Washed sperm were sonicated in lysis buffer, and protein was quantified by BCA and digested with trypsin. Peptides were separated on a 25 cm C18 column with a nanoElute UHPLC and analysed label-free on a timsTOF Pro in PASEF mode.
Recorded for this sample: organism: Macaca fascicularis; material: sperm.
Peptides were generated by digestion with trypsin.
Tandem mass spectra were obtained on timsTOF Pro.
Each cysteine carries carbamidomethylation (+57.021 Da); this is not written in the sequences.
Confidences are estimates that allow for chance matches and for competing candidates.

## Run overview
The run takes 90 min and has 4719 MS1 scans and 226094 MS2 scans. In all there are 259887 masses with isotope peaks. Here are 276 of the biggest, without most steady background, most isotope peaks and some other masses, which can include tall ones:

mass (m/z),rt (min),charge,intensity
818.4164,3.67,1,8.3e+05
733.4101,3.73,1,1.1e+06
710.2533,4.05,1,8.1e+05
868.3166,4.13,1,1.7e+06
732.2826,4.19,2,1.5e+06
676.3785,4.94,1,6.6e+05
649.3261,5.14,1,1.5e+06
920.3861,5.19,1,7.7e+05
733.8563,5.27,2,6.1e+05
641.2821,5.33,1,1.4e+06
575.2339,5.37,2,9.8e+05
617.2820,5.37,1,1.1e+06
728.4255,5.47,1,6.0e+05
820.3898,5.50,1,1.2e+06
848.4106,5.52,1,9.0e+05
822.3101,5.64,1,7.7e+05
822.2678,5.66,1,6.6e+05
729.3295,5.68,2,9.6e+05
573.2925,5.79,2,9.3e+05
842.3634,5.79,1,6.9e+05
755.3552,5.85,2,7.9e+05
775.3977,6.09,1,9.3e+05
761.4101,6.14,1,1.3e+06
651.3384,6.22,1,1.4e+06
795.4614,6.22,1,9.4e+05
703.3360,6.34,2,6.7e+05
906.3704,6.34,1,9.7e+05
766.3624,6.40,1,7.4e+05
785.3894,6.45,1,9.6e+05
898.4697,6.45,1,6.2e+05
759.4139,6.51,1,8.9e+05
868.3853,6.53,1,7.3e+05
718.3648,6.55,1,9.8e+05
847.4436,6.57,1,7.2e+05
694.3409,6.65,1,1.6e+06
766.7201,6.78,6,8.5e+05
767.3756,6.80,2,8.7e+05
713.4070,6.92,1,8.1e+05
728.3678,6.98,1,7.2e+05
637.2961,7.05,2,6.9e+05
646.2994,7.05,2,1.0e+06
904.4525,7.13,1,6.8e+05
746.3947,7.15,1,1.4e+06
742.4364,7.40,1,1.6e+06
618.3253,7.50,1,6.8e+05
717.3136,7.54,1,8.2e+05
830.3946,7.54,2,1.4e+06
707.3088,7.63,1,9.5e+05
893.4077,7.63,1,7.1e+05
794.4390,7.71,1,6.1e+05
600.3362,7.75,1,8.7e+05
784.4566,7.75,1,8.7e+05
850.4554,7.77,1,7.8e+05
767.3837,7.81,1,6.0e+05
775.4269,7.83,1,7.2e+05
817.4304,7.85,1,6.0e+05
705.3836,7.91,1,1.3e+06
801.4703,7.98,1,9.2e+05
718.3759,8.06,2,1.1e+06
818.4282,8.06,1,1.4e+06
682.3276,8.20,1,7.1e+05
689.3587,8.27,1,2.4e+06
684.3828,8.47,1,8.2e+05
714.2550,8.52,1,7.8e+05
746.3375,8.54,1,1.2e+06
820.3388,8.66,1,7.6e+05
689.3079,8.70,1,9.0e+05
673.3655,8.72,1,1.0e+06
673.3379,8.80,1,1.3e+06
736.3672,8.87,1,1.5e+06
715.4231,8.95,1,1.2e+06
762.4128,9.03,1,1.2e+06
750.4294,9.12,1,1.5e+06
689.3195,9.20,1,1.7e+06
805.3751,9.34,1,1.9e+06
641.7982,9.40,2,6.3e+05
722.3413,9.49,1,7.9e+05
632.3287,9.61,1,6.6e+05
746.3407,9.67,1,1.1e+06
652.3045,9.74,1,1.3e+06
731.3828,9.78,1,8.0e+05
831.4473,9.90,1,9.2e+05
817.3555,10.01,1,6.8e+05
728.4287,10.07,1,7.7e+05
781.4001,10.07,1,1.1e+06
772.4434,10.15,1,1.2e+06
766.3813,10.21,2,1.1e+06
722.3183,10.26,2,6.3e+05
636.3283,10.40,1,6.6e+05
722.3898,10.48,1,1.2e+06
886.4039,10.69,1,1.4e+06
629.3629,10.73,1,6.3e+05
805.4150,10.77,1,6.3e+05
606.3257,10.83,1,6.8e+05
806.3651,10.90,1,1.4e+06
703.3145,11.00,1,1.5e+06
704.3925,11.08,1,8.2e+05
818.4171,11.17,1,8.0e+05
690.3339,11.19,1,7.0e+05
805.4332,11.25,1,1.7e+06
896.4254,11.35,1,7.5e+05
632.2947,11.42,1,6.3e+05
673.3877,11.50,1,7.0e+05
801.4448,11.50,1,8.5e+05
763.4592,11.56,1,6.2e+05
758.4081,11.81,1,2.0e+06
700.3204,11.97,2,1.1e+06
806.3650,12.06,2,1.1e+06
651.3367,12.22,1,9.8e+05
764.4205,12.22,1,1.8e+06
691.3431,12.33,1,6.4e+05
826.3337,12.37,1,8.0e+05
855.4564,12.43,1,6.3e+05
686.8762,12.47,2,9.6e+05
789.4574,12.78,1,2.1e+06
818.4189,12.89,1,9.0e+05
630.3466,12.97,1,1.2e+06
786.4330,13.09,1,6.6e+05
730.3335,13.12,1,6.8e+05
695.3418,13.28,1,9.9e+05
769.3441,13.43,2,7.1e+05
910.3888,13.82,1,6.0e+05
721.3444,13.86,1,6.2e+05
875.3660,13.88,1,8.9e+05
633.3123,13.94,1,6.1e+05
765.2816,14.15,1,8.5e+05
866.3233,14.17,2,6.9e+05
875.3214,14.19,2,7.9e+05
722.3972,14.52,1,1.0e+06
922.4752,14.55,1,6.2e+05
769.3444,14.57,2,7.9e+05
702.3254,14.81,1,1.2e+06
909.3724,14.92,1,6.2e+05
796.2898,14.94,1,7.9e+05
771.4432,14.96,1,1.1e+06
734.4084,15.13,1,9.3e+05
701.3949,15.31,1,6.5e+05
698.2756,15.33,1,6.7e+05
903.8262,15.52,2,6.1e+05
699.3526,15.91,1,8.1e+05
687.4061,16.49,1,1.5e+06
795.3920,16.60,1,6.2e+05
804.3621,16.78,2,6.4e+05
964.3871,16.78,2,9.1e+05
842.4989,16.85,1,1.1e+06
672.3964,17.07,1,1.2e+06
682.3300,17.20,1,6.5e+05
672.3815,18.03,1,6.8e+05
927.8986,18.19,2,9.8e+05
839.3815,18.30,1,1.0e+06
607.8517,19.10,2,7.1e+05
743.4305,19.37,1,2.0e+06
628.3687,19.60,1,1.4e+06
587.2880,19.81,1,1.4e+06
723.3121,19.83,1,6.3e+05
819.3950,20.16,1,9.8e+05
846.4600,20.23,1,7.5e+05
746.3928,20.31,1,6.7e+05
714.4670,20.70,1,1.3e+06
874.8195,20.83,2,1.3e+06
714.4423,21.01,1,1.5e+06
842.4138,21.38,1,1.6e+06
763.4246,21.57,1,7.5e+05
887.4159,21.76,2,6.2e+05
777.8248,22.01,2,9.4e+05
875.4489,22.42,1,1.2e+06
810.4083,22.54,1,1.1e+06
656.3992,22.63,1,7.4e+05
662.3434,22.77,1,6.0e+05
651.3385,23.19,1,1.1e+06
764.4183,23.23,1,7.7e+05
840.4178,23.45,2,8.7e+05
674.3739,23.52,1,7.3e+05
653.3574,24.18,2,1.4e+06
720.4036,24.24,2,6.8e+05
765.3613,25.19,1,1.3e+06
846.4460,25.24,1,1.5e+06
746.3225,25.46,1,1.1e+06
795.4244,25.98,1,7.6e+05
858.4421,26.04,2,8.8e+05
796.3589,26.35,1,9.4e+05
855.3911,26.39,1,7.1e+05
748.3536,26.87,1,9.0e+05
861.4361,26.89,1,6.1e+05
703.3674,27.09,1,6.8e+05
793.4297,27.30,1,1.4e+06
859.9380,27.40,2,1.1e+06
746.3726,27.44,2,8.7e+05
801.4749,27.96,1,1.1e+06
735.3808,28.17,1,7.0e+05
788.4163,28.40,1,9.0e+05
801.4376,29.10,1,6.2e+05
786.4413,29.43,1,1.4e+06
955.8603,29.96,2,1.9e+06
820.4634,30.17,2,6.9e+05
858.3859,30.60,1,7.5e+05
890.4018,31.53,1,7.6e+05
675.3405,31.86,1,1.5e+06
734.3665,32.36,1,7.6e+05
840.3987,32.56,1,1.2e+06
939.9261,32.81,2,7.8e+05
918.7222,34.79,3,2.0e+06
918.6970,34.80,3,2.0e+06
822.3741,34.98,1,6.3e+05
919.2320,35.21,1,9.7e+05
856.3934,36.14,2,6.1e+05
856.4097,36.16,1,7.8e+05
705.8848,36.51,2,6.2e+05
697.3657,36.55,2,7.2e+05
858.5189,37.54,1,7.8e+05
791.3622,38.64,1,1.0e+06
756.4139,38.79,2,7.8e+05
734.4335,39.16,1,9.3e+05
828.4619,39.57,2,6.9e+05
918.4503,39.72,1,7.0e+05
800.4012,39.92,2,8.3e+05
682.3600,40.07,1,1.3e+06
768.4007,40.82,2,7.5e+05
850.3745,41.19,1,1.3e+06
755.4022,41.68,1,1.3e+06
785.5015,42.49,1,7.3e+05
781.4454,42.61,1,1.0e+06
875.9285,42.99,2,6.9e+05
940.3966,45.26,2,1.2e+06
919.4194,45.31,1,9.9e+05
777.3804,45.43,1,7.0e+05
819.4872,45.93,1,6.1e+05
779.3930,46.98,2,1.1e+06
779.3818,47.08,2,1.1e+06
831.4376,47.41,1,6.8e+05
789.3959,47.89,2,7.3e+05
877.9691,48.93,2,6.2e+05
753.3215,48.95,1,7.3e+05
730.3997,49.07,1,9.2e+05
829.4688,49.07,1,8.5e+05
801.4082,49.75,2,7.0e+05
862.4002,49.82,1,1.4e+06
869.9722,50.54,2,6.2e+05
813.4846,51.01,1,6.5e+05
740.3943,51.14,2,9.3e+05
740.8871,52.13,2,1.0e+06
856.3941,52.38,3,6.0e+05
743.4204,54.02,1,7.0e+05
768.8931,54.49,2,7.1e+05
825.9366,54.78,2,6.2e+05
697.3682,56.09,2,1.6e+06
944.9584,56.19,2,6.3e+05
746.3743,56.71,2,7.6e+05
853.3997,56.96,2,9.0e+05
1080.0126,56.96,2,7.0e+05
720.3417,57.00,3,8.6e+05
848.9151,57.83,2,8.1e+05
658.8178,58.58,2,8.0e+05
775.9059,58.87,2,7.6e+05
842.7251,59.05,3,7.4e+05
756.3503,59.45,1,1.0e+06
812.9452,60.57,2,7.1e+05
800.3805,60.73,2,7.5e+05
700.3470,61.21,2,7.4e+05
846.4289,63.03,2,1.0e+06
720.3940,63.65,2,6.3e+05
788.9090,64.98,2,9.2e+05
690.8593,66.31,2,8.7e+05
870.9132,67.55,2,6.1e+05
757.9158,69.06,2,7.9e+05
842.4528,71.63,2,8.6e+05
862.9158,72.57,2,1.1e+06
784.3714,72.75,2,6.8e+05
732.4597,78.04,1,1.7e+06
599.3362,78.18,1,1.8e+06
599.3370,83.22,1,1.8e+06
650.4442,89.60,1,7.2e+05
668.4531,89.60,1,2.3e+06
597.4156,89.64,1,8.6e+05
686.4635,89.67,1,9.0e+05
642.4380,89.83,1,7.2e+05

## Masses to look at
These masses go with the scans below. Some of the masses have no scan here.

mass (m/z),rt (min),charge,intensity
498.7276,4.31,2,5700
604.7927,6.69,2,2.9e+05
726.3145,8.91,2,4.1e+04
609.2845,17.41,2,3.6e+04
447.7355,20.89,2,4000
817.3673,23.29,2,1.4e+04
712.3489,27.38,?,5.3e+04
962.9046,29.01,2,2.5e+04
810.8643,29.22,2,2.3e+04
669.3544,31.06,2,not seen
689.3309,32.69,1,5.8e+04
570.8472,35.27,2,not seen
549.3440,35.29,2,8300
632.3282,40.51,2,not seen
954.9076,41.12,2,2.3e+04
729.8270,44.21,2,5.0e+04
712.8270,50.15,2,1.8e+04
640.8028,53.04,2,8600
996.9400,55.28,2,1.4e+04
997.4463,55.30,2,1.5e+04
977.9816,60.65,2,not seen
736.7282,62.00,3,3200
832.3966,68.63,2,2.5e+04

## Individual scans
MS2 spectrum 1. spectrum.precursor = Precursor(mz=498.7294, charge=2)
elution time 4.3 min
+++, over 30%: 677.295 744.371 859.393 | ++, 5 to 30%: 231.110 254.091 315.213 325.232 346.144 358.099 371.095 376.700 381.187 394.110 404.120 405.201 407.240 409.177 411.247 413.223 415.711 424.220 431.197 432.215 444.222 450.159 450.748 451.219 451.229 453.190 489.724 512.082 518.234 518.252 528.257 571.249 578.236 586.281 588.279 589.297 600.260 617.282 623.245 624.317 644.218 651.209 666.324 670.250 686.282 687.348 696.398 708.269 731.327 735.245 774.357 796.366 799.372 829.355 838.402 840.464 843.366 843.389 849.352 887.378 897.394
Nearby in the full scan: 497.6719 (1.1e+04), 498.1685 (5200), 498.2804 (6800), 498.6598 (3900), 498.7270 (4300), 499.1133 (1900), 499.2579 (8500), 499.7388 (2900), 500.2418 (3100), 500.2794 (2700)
Rank 1: HDGVHFER
How sure: 99%
Fragment annotation: y3 = 451.219 | y4 = 588.279 | y5 = 687.348 | y6 = 744.371 | y7 = 859.393 | b4 = 409.177 | y4-17 = 571.249 | prec-18(2+) = 489.724

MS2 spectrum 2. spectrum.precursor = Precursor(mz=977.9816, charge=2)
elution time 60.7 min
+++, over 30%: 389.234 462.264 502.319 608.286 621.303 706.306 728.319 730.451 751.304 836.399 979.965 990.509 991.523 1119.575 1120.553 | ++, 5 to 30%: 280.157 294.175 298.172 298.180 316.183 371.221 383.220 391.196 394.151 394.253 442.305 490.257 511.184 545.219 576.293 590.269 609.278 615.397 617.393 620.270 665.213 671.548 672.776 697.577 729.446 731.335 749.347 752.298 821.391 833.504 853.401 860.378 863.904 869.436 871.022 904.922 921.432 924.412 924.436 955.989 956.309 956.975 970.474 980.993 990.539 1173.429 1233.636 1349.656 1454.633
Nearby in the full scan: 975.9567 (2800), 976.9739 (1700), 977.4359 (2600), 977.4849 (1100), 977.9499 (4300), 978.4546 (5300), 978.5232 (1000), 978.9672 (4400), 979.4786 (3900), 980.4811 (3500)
Rank 1: LTTYEDLECTNILEIK
How sure: 99%
Fragment annotation: y3 = 389.234 | y4 = 502.319 | y5 = 615.397 | y6 = 729.446 | y8 = 990.539 | y9 = 1119.575 | y15(2+) = 921.432 | b3 = 316.183 | b5 = 608.286 | b7 = 836.399 | y3-18 = 371.221 | b3-18 = 298.180 | b5-18 = 590.269

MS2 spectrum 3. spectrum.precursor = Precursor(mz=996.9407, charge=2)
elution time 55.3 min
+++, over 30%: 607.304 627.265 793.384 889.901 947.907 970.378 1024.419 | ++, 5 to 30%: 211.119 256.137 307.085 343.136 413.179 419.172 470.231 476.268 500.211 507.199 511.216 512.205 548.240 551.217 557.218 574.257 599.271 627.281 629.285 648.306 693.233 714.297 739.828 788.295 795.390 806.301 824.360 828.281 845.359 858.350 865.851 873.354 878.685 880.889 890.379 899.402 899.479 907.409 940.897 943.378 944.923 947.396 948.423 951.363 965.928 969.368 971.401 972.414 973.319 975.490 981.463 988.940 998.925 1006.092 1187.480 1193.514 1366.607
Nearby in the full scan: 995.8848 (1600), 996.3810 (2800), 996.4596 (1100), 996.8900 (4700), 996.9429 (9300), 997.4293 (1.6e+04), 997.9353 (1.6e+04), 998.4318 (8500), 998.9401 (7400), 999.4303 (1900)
Rank 1: VDPWESEQTQWMETVK
How sure: 90%
Fragment annotation: y4 = 476.268 | y5 = 607.304 | y6 = 793.384 | y11 = 1366.607 | y14(2+) = 889.901 | y15(2+) = 947.396 | b5 = 627.281 | b6 = 714.297 | b8 = 971.401 | y12-17(2+) = 739.828 | y14-18(2+) = 880.889 | int PWE = 413.179 | int PWES = 500.211

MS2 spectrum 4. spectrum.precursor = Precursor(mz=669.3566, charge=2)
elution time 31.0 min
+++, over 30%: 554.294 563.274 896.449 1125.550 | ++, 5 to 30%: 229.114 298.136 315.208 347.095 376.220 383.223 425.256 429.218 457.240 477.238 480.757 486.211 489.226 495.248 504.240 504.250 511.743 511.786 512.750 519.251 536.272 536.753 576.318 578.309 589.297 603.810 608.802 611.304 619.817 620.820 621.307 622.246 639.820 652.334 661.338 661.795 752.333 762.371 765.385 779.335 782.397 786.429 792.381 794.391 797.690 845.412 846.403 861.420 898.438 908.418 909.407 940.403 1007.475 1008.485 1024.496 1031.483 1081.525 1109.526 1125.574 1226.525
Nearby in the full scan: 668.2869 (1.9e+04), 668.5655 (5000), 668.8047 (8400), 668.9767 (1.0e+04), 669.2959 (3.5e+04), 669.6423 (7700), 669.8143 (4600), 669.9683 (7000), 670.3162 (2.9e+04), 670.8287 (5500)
Rank 1: VITQNIDELHR
How sure: 99%
Fragment annotation: y3 = 425.256 | y4 = 554.294 | y6 = 782.397 | y7 = 896.449 | y8 = 1024.496 | y8(2+) = 512.750 | y9 = 1125.574 | y9(2+) = 563.274 | y10(2+) = 619.817 | y6-17 = 765.385 | y8-17 = 1007.475 | y8-17(2+) = 504.250 | y10-17(2+) = 611.304

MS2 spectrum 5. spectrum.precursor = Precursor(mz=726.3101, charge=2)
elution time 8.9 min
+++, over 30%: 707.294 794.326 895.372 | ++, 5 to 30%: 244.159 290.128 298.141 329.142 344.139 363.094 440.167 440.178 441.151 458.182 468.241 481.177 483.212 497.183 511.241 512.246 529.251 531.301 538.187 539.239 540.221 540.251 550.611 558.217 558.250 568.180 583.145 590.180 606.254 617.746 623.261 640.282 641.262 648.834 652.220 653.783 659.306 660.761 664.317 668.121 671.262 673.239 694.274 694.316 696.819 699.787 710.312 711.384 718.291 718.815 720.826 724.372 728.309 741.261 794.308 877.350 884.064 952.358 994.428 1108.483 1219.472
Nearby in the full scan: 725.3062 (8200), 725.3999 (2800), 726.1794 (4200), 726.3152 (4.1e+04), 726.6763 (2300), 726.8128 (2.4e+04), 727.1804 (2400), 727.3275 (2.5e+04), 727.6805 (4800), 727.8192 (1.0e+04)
Rank 1: EDVNVTSTSCDPK
How sure: 99%
Fragment annotation: y2 = 244.159 | y5 = 606.254 | y6 = 707.294 | y7 = 794.326 | y8 = 895.372 | y9 = 994.428 | y10 = 1108.483 | b3 = 344.139 | b4 = 458.182 | b4-18 = 440.178 | b4-17 = 441.151 | b5-18 = 539.239 | b5-17 = 540.221 | b6-18 = 640.282 | b7-17 = 728.309 | int DVN = 329.142 | int SCD = 363.094

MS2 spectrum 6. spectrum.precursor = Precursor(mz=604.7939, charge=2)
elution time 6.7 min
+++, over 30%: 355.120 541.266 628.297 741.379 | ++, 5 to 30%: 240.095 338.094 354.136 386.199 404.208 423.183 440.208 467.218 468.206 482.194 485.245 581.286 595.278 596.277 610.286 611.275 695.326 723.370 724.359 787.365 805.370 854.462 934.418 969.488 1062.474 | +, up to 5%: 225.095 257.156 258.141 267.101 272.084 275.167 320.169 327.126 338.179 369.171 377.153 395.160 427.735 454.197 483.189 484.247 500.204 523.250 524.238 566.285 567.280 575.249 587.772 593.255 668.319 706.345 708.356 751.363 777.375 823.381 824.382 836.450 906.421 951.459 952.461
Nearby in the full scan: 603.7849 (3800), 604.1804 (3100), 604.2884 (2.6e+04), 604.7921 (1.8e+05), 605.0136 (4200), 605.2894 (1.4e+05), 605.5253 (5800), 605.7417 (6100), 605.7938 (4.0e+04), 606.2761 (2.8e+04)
Rank 1: (pyro)-EQDLLSHEQK
How sure: 75%
Fragment annotation: y2 = 275.167 | y3 = 404.208 | y4 = 541.266 | y5 = 628.297 | y6 = 741.379 | y7 = 854.462 | y7(2+) = 427.735 | y8 = 969.488 | y8(2+) = 485.245 | b2 = 240.095 | b3 = 355.120 | b4 = 468.206 | b5 = 581.286 | b6 = 668.319 | b7 = 805.370 | b8 = 934.418 | b9 = 1062.474 | y2-18 = 257.156 | y2-17 = 258.141 | y3-18 = 386.199 | y4-18 = 523.250 | y4-17 = 524.238 | y5-18 = 610.286 | y5-17 = 611.275 | y6-18 = 723.370 | y6-17 = 724.359 | y7-18 = 836.450 | y8-17 = 952.461 | b3-17 = 338.094 | b7-18 = 787.365 | a3 = 327.126 | a4 = 440.208 | a7 = 777.375 | a8 = 906.421 | prec-17(2+) = 596.277 | int SH = 225.095 | int LSH-18 = 320.169 | int LSH = 338.179 | int SHE = 354.136 | int HEQ-18 = 377.153 | int HEQ = 395.160 | int LSHE = 467.218 | int SHEQ = 482.194

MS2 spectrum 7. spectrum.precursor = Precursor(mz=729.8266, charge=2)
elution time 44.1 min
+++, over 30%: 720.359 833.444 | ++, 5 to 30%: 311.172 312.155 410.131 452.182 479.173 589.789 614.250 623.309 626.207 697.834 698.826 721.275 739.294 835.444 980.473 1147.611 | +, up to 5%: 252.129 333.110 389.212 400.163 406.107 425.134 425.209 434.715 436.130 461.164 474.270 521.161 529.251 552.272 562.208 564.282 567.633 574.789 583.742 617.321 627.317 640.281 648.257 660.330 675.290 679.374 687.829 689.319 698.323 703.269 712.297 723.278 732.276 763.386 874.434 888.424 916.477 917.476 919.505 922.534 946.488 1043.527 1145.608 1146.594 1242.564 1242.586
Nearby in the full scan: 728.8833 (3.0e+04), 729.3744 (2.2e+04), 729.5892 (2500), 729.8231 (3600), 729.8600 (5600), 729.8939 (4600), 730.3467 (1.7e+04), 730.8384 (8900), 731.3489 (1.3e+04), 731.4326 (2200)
Rank 1: SEDFM(ox)LPAYVDR
How sure: 99%
Fragment annotation: y3 = 389.212 | y4 = 552.272 | y5 = 623.309 | y6 = 720.359 | y7 = 833.444 | y8 = 980.473 | y9(2+) = 564.282 | y10 = 1242.586 | b4 = 479.173 | b5 = 626.207 | b6 = 739.294 | y8-64 = 916.477 | b4-18 = 461.164 | b5-64 = 562.208 | b6-64 = 675.290 | b6-18 = 721.275 | int DFM(ox) = 410.131

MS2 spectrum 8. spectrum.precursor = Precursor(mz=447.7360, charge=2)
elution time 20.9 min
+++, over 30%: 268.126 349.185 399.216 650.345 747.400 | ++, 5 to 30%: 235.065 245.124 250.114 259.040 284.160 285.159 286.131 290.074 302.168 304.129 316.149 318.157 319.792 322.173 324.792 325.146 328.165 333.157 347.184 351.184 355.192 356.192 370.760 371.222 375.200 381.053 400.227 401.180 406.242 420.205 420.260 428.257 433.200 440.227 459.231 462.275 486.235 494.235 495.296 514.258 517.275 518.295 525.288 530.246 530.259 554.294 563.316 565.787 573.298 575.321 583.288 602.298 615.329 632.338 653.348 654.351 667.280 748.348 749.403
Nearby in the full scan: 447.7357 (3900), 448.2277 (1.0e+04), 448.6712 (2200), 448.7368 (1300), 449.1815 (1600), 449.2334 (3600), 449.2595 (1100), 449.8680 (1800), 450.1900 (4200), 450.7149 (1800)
Rank 1: FPSTIMAK
How sure: 99%
Fragment annotation: y3 = 349.185 | y4 = 462.275 | y5 = 563.316 | y6 = 650.345 | y7 = 747.400 | b2 = 245.124 | b4 = 433.200 | b7 = 748.348 | y6-18 = 632.338 | int STI = 302.168 | int PSTI = 399.216 | int PSTIM = 530.259

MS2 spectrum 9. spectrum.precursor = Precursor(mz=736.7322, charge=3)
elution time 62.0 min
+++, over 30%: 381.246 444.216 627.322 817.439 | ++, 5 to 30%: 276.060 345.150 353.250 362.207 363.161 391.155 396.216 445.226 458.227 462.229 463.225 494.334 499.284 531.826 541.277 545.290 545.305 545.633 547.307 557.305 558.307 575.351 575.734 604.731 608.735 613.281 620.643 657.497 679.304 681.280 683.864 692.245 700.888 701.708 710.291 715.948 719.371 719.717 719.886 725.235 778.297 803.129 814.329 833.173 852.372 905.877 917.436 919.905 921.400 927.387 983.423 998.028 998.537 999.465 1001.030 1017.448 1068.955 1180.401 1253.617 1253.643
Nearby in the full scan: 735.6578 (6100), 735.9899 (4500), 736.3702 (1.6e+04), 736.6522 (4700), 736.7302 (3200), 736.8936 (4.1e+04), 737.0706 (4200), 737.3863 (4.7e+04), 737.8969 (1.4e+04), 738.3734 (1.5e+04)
Rank 1: VNFTIPVALPIQQDHSTLSK
How sure: 90%
Fragment annotation: y8(2+) = 458.227 | y11 = 1253.643 | y11(2+) = 627.322 | y12(2+) = 683.864 | y13(2+) = 719.371 | y15(2+) = 817.439 | y18(2+) = 998.028 | b4 = 462.229 | b4-18 = 444.216 | b5-18 = 557.305 | int NFT-18 = 345.150 | int FTI = 362.207 | int NFT = 363.161 | int IPVA = 381.246 | y18(2+) 13C = 998.537

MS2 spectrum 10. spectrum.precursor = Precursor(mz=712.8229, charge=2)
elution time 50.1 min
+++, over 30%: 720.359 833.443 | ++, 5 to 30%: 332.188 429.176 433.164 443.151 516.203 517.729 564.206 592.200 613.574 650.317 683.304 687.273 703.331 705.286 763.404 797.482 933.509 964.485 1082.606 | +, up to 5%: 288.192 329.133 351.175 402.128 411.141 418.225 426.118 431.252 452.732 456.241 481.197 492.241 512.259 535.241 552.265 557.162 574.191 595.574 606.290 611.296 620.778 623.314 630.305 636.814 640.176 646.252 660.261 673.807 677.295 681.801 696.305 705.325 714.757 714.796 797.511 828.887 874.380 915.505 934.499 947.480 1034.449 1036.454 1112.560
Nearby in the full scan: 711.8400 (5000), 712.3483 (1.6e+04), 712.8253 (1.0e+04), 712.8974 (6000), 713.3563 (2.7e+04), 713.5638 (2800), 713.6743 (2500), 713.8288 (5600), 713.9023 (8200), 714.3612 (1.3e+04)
Rank 1: S(-h2o)EDFMLPAYVDR
How sure: 15%
Competing matches: SE(-h2o)DFMLPAYVDR 15%; SED(-h2o)FMLPAYVDR 10%
Fragment annotation (best match): y4 = 552.265 | y5 = 623.314 | y6 = 720.359 | y7 = 833.443 | y8 = 964.485 | b5 = 592.200 | b6 = 705.286 | b9 = 1036.454 | y4-17 = 535.241 | y5-17 = 606.290 | y6-17 = 703.331 | y8-17 = 947.480 | b4-18 = 443.151 | b5-18 = 574.191 | b6-18 = 687.273 | a5 = 564.206 | a6 = 677.295

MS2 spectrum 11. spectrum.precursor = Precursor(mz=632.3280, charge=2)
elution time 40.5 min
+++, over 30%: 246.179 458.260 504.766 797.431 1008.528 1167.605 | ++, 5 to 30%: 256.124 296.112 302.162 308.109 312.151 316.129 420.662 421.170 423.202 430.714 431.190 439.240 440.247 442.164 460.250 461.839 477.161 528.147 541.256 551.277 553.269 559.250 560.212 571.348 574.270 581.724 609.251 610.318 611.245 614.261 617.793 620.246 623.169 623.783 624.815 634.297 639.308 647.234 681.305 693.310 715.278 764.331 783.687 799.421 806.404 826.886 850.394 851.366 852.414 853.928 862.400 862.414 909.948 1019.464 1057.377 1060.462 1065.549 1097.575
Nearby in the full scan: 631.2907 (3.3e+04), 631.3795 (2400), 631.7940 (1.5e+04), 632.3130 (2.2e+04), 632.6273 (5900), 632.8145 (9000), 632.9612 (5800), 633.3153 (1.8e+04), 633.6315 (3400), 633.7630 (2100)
Rank 1: PASPNPELPDVK
How sure: 60%
Fragment annotation: y2 = 246.179 | y4 = 458.260 | y5 = 571.348 | y7 = 797.431 | y9 = 1008.528 | y9(2+) = 504.766 | b3 = 256.124 | b7 = 693.310 | b8 = 806.404 | y4-18 = 440.247 | int PDV = 312.151 | int PNPEL = 551.277

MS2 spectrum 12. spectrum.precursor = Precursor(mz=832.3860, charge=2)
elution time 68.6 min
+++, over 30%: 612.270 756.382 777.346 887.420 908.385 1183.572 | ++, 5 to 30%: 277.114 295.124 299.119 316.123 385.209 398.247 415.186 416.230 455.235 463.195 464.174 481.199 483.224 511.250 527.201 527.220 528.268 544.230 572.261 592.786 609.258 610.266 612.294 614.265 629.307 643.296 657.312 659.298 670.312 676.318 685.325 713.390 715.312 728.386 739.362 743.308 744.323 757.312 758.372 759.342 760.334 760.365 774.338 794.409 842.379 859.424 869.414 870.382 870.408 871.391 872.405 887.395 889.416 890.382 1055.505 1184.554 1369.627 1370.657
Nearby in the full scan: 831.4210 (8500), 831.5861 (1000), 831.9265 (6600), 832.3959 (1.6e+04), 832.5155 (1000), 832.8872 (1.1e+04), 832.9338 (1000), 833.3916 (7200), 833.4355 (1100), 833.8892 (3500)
Rank 1: IAGTNAEVMPAQWEF
How sure: 99%
Fragment annotation: y2 = 295.124 | y3 = 481.199 | y4 = 609.258 | y6 = 777.346 | y7 = 908.385 | b6 = 528.268 | b7 = 657.312 | b8 = 756.382 | b9 = 887.420 | b11 = 1055.505 | b12 = 1183.572 | b13 = 1369.627 | y2-18 = 277.114 | y3-18 = 463.195 | y6-18 = 759.342 | y7-18 = 890.382 | b6-17 = 511.250 | b8-17 = 739.362 | b9-18 = 869.414 | b9-17 = 870.382 | a8 = 728.386 | a9 = 859.424 | int WE = 316.123 | int PAQWE = 612.270

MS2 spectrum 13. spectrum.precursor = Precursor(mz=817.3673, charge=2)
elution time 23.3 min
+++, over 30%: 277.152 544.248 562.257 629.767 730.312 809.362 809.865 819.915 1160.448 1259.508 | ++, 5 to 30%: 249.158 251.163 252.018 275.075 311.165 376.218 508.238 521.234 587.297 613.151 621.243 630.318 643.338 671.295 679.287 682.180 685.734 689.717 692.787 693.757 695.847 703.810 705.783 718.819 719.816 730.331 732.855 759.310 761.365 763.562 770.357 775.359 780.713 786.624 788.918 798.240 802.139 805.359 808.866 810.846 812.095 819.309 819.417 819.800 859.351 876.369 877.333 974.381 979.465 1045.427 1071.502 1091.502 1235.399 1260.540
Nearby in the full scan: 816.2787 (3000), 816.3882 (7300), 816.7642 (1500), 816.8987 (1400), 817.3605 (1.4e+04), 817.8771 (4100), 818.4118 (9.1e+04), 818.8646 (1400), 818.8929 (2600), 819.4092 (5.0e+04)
Rank 1: YLVVNADEGEPGT(-h2o)CK
How sure: 55%
Competing matches: YLVVNADEGE(-h2o)PGTCK 30%
Fragment annotation (best match): y5 = 544.248 | y7 = 730.312 | y8 = 859.351 | y9 = 974.381 | y10 = 1045.427 | y12(2+) = 629.767 | b2 = 277.152 | b3 = 376.218 | y12-17(2+) = 621.243 | b6-17 = 643.338 | a2 = 249.158 | prec-17(2+) = 808.866

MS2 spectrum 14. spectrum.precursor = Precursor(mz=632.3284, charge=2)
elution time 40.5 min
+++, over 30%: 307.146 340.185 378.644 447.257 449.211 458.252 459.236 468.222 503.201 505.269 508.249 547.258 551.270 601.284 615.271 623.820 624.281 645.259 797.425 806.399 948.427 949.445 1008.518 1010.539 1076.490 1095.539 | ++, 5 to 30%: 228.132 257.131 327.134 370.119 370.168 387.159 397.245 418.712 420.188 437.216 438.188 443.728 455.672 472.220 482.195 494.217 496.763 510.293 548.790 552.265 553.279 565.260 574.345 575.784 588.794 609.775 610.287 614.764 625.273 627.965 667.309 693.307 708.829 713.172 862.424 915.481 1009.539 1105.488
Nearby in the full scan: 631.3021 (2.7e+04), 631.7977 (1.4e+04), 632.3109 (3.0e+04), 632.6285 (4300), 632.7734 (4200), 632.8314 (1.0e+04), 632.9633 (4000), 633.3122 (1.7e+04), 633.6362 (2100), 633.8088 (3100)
Rank 1: PASPNPELPDVK
How sure: 25%
Fragment annotation: y7 = 797.425 | y9 = 1008.518 | b7 = 693.307 | b8 = 806.399 | b5-18 = 449.211 | b6-17 = 547.258 | a3 = 228.132 | prec-17(2+) = 623.820

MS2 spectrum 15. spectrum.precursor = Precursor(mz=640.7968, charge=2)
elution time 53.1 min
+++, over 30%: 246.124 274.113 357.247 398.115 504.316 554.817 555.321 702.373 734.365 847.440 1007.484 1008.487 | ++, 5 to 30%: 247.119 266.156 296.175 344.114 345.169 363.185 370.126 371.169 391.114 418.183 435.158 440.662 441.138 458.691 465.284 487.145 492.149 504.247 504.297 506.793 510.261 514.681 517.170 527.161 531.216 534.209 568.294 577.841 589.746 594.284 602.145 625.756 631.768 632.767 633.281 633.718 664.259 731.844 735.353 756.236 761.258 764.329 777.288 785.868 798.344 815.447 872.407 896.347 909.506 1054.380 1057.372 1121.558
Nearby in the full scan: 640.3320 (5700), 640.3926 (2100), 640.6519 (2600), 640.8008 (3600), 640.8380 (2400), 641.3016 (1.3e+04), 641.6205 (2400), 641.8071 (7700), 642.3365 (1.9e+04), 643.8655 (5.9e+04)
Rank 1: CLCLDDFPIK
How sure: 99%
Fragment annotation: y3 = 357.247 | y4 = 504.316 | y6 = 734.365 | y7 = 847.440 | y8 = 1007.484 | y8(2+) = 504.247 | b6 = 777.288 | a2 = 246.124

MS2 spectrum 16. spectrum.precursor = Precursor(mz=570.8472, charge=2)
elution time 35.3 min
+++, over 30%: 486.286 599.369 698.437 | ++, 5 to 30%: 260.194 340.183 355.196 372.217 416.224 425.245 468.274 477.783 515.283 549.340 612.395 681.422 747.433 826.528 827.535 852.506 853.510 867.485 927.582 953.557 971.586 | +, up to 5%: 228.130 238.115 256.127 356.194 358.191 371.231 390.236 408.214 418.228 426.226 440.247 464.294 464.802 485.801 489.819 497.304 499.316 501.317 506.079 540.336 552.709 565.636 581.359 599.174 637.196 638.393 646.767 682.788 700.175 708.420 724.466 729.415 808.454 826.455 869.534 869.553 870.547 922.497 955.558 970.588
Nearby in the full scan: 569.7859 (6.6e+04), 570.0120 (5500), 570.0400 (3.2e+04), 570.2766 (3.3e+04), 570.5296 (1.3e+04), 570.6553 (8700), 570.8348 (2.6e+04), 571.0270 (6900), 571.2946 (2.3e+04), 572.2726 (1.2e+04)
Rank 1: AVTK(carb)VIPELK
How sure: 80%
Competing matches: (carb)-AVTKVIPELK 10%
Fragment annotation (best match): y2 = 260.194 | y4 = 486.286 | y5 = 599.369 | y6 = 698.437 | y7 = 869.534 | y8 = 970.588 | y8(2+) = 485.801 | y3-18 = 371.231 | y4-18 = 468.274 | y5-18 = 581.359 | y7-17 = 852.506 | y8-17 = 953.557 | b4-18 = 425.245 | b4-17 = 426.226 | int IPE = 340.183 | int VTK(carb) = 372.217

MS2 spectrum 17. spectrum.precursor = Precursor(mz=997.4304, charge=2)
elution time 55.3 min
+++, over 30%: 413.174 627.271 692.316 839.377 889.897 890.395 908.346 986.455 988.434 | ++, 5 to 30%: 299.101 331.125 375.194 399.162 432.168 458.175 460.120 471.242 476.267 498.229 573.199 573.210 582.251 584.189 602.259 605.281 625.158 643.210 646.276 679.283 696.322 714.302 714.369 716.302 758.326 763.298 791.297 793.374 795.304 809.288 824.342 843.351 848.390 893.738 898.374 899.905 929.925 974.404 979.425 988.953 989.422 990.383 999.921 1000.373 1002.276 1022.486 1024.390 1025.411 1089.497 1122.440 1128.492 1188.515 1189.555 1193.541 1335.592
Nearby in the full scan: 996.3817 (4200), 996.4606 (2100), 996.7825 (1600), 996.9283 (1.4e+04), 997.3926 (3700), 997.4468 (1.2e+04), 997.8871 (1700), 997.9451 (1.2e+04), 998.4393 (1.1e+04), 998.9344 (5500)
Rank 1: VDPWESEQ(deam)TQWMETVK
How sure: 25%
Competing matches: VDPWESEQTQWMETVK with an M+1 precursor 15%
Fragment annotation (best match): y4 = 476.267 | y8 = 1022.486 | y14(2+) = 890.395 | b4 = 498.229 | b5 = 627.271 | b6 = 714.302 | b7 = 843.351 | prec-18(2+) = 988.434 | int DPW = 399.162

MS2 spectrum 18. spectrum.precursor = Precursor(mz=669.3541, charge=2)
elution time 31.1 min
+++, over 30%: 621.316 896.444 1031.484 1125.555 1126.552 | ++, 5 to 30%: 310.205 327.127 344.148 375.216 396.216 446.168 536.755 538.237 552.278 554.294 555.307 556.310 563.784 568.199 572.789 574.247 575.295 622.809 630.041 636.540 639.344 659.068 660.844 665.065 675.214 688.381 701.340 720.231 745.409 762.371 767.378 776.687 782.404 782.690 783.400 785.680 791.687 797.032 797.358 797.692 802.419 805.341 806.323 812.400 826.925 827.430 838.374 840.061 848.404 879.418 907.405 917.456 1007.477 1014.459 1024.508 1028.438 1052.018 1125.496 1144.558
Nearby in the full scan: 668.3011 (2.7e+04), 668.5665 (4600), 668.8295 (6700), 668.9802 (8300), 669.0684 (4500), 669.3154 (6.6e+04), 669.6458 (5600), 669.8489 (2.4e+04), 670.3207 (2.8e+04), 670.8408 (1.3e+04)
Same precursor as scan 4 and at about the same time. The peaks in common include scan 4's y4, y6, y7, y8 and y9.
Rank 1: VITQNIDELHR
How sure: 99%
Fragment annotation: y4 = 554.294 | y6 = 782.404 | y7 = 896.444 | y8 = 1024.508 | y9 = 1125.555 | b5 = 556.310 | y7-17 = 879.418 | y8-17 = 1007.477 | b7-17 = 767.378 | prec-17(2+) = 660.844

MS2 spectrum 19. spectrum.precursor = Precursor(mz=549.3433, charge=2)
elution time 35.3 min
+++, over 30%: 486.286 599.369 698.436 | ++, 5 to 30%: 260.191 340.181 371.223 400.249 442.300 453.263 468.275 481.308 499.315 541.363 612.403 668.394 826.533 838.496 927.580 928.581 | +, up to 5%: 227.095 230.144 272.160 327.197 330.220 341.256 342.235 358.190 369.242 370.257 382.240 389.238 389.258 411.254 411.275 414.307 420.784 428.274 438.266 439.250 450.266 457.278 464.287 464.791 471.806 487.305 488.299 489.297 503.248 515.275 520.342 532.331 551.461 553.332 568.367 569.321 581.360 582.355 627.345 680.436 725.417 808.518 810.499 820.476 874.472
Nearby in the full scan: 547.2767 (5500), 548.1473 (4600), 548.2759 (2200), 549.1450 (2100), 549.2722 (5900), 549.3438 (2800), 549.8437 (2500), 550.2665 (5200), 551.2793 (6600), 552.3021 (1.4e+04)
Rank 1: AVTKVIPELK
How sure: 99%
Fragment annotation: y2 = 260.191 | y3 = 389.238 | y4 = 486.286 | y5 = 599.369 | y6 = 698.436 | y7 = 826.533 | y8 = 927.580 | y8(2+) = 464.287 | b3 = 272.160 | b4 = 400.249 | b5 = 499.315 | b6 = 612.403 | b8 = 838.496 | y3-18 = 371.223 | y4-18 = 468.275 | y5-18 = 581.360 | y5-17 = 582.355 | y6-18 = 680.436 | y7-18 = 808.518 | b4-18 = 382.240 | b5-18 = 481.308 | b8-18 = 820.476 | a8 = 810.499 | int IPE = 340.181 | int VIPE = 439.250 | int TKVI = 442.300 | int IPEL = 453.263

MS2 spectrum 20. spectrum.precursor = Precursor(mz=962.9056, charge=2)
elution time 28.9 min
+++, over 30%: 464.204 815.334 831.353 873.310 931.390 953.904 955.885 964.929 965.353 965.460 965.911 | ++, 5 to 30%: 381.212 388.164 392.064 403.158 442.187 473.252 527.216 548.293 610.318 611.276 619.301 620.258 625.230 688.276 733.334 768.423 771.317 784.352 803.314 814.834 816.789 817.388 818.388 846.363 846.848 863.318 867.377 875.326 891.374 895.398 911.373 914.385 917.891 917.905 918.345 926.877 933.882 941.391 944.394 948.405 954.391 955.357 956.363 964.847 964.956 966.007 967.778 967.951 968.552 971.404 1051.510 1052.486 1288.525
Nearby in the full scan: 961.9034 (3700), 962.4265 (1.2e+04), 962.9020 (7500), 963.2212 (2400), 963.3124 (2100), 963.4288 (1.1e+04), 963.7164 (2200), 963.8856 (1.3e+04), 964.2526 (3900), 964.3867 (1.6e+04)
Rank 1: YTAQSSPAM(ox)GMFNTSMGK
How sure: 25%
Competing matches: YTAQSSPAMGM(ox)FNTSMGK 15%
Fragment annotation (best match): y7 = 784.352 | b12 = 1288.525 | b6-18 = 620.258 | prec-18(2+) = 953.904 | prec-17(2+) = 954.391

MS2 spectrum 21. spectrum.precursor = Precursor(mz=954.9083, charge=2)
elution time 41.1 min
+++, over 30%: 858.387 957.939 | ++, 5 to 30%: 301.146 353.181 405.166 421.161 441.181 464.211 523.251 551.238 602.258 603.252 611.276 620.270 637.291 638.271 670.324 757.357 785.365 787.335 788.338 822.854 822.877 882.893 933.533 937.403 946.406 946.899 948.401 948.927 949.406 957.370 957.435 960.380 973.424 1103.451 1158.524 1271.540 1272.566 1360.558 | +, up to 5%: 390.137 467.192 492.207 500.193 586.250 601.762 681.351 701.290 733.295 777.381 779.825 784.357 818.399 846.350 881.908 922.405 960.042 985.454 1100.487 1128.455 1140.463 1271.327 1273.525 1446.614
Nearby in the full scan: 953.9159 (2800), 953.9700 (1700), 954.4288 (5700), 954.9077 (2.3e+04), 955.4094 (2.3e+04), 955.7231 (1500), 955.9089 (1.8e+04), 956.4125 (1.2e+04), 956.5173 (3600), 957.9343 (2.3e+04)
Rank 1: YTAQSSPAMGMFNTSMGK
How sure: 99%
Fragment annotation: y5 = 523.251 | y6 = 637.291 | y7 = 784.357 | y10 = 1103.451 | y12 = 1271.540 | y15(2+) = 787.335 | y16(2+) = 822.854 | b4 = 464.211 | b5 = 551.238 | b6 = 638.271 | b9 = 937.403 | b6-18 = 620.270 | b8-18 = 788.338 | prec-17(2+) = 946.406 | int TAQ = 301.146

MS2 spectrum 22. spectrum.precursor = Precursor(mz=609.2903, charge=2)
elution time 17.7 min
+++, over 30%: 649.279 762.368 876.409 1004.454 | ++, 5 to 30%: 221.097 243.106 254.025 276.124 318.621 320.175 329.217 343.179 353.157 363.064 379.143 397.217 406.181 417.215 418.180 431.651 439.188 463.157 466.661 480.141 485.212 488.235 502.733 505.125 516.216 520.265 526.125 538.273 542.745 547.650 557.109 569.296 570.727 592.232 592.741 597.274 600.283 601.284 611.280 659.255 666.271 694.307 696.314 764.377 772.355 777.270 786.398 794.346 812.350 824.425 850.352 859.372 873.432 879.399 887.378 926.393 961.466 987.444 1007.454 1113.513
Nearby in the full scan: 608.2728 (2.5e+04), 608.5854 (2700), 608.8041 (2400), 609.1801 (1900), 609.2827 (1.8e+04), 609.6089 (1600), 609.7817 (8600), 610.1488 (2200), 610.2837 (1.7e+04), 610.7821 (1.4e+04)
Rank 1: NVQNICWQR
How sure: 98%
Fragment annotation: y4 = 649.279 | y5 = 762.368 | y6 = 876.409 | y7 = 1004.454 | y7(2+) = 502.733 | b5 = 569.296 | y6-17 = 859.372 | y7-17 = 987.444 | b4-17 = 439.188 | prec-18(2+) = 600.283 | int QNIC = 516.216

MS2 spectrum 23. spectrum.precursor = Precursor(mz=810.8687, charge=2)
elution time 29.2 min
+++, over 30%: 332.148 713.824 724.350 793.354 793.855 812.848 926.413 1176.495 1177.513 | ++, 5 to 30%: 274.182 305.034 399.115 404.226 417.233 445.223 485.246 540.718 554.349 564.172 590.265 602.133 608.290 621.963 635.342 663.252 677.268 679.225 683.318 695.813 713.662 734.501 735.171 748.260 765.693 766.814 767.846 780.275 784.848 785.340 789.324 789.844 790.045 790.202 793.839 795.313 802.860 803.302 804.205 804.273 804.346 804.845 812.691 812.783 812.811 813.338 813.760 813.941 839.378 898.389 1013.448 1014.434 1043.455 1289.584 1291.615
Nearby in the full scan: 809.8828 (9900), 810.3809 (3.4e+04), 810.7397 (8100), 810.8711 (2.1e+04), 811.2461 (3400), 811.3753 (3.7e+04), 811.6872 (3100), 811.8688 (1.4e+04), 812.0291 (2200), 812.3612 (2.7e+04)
Rank 1: GHHIYSSDSSFEVR
How sure: 99%
Fragment annotation: y2 = 274.182 | y6 = 724.350 | y7 = 839.378 | y8 = 926.413 | y9 = 1013.448 | y10 = 1176.495 | y11 = 1289.584 | y12(2+) = 713.824 | b3 = 332.148 | b4 = 445.223 | b5 = 608.290 | b5-18 = 590.265 | a4 = 417.233

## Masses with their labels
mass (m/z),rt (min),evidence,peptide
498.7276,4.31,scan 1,HDGVHFER
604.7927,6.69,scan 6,(pyro)-EQDLLSHEQK (uncertain)
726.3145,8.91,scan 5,EDVNVTSTSCDPK
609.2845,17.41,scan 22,NVQNICWQR
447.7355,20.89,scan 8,FPSTIMAK
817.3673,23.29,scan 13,YLVVNADEGEPGT(-h2o)CK (uncertain)
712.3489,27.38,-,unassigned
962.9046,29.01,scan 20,YTAQSSPAM(ox)GMFNTSMGK (only a guess)
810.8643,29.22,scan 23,GHHIYSSDSSFEVR
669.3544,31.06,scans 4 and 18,VITQNIDELHR
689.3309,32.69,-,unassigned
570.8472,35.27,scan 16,AVTK(carb)VIPELK (site uncertain)
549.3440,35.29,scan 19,AVTKVIPELK
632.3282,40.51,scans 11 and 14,PASPNPELPDVK (uncertain)
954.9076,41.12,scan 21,YTAQSSPAMGMFNTSMGK
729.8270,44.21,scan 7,SEDFM(ox)LPAYVDR
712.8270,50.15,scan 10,S(-h2o)EDFMLPAYVDR (only a guess)
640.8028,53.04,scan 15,CLCLDDFPIK
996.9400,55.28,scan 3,VDPWESEQTQWMETVK
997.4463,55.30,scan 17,VDPWESEQ(deam)TQWMETVK (only a guess)
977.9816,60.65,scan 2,LTTYEDLECTNILEIK
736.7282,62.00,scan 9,VNFTIPVALPIQQDHSTLSK
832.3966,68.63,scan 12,IAGTNAEVMPAQWEF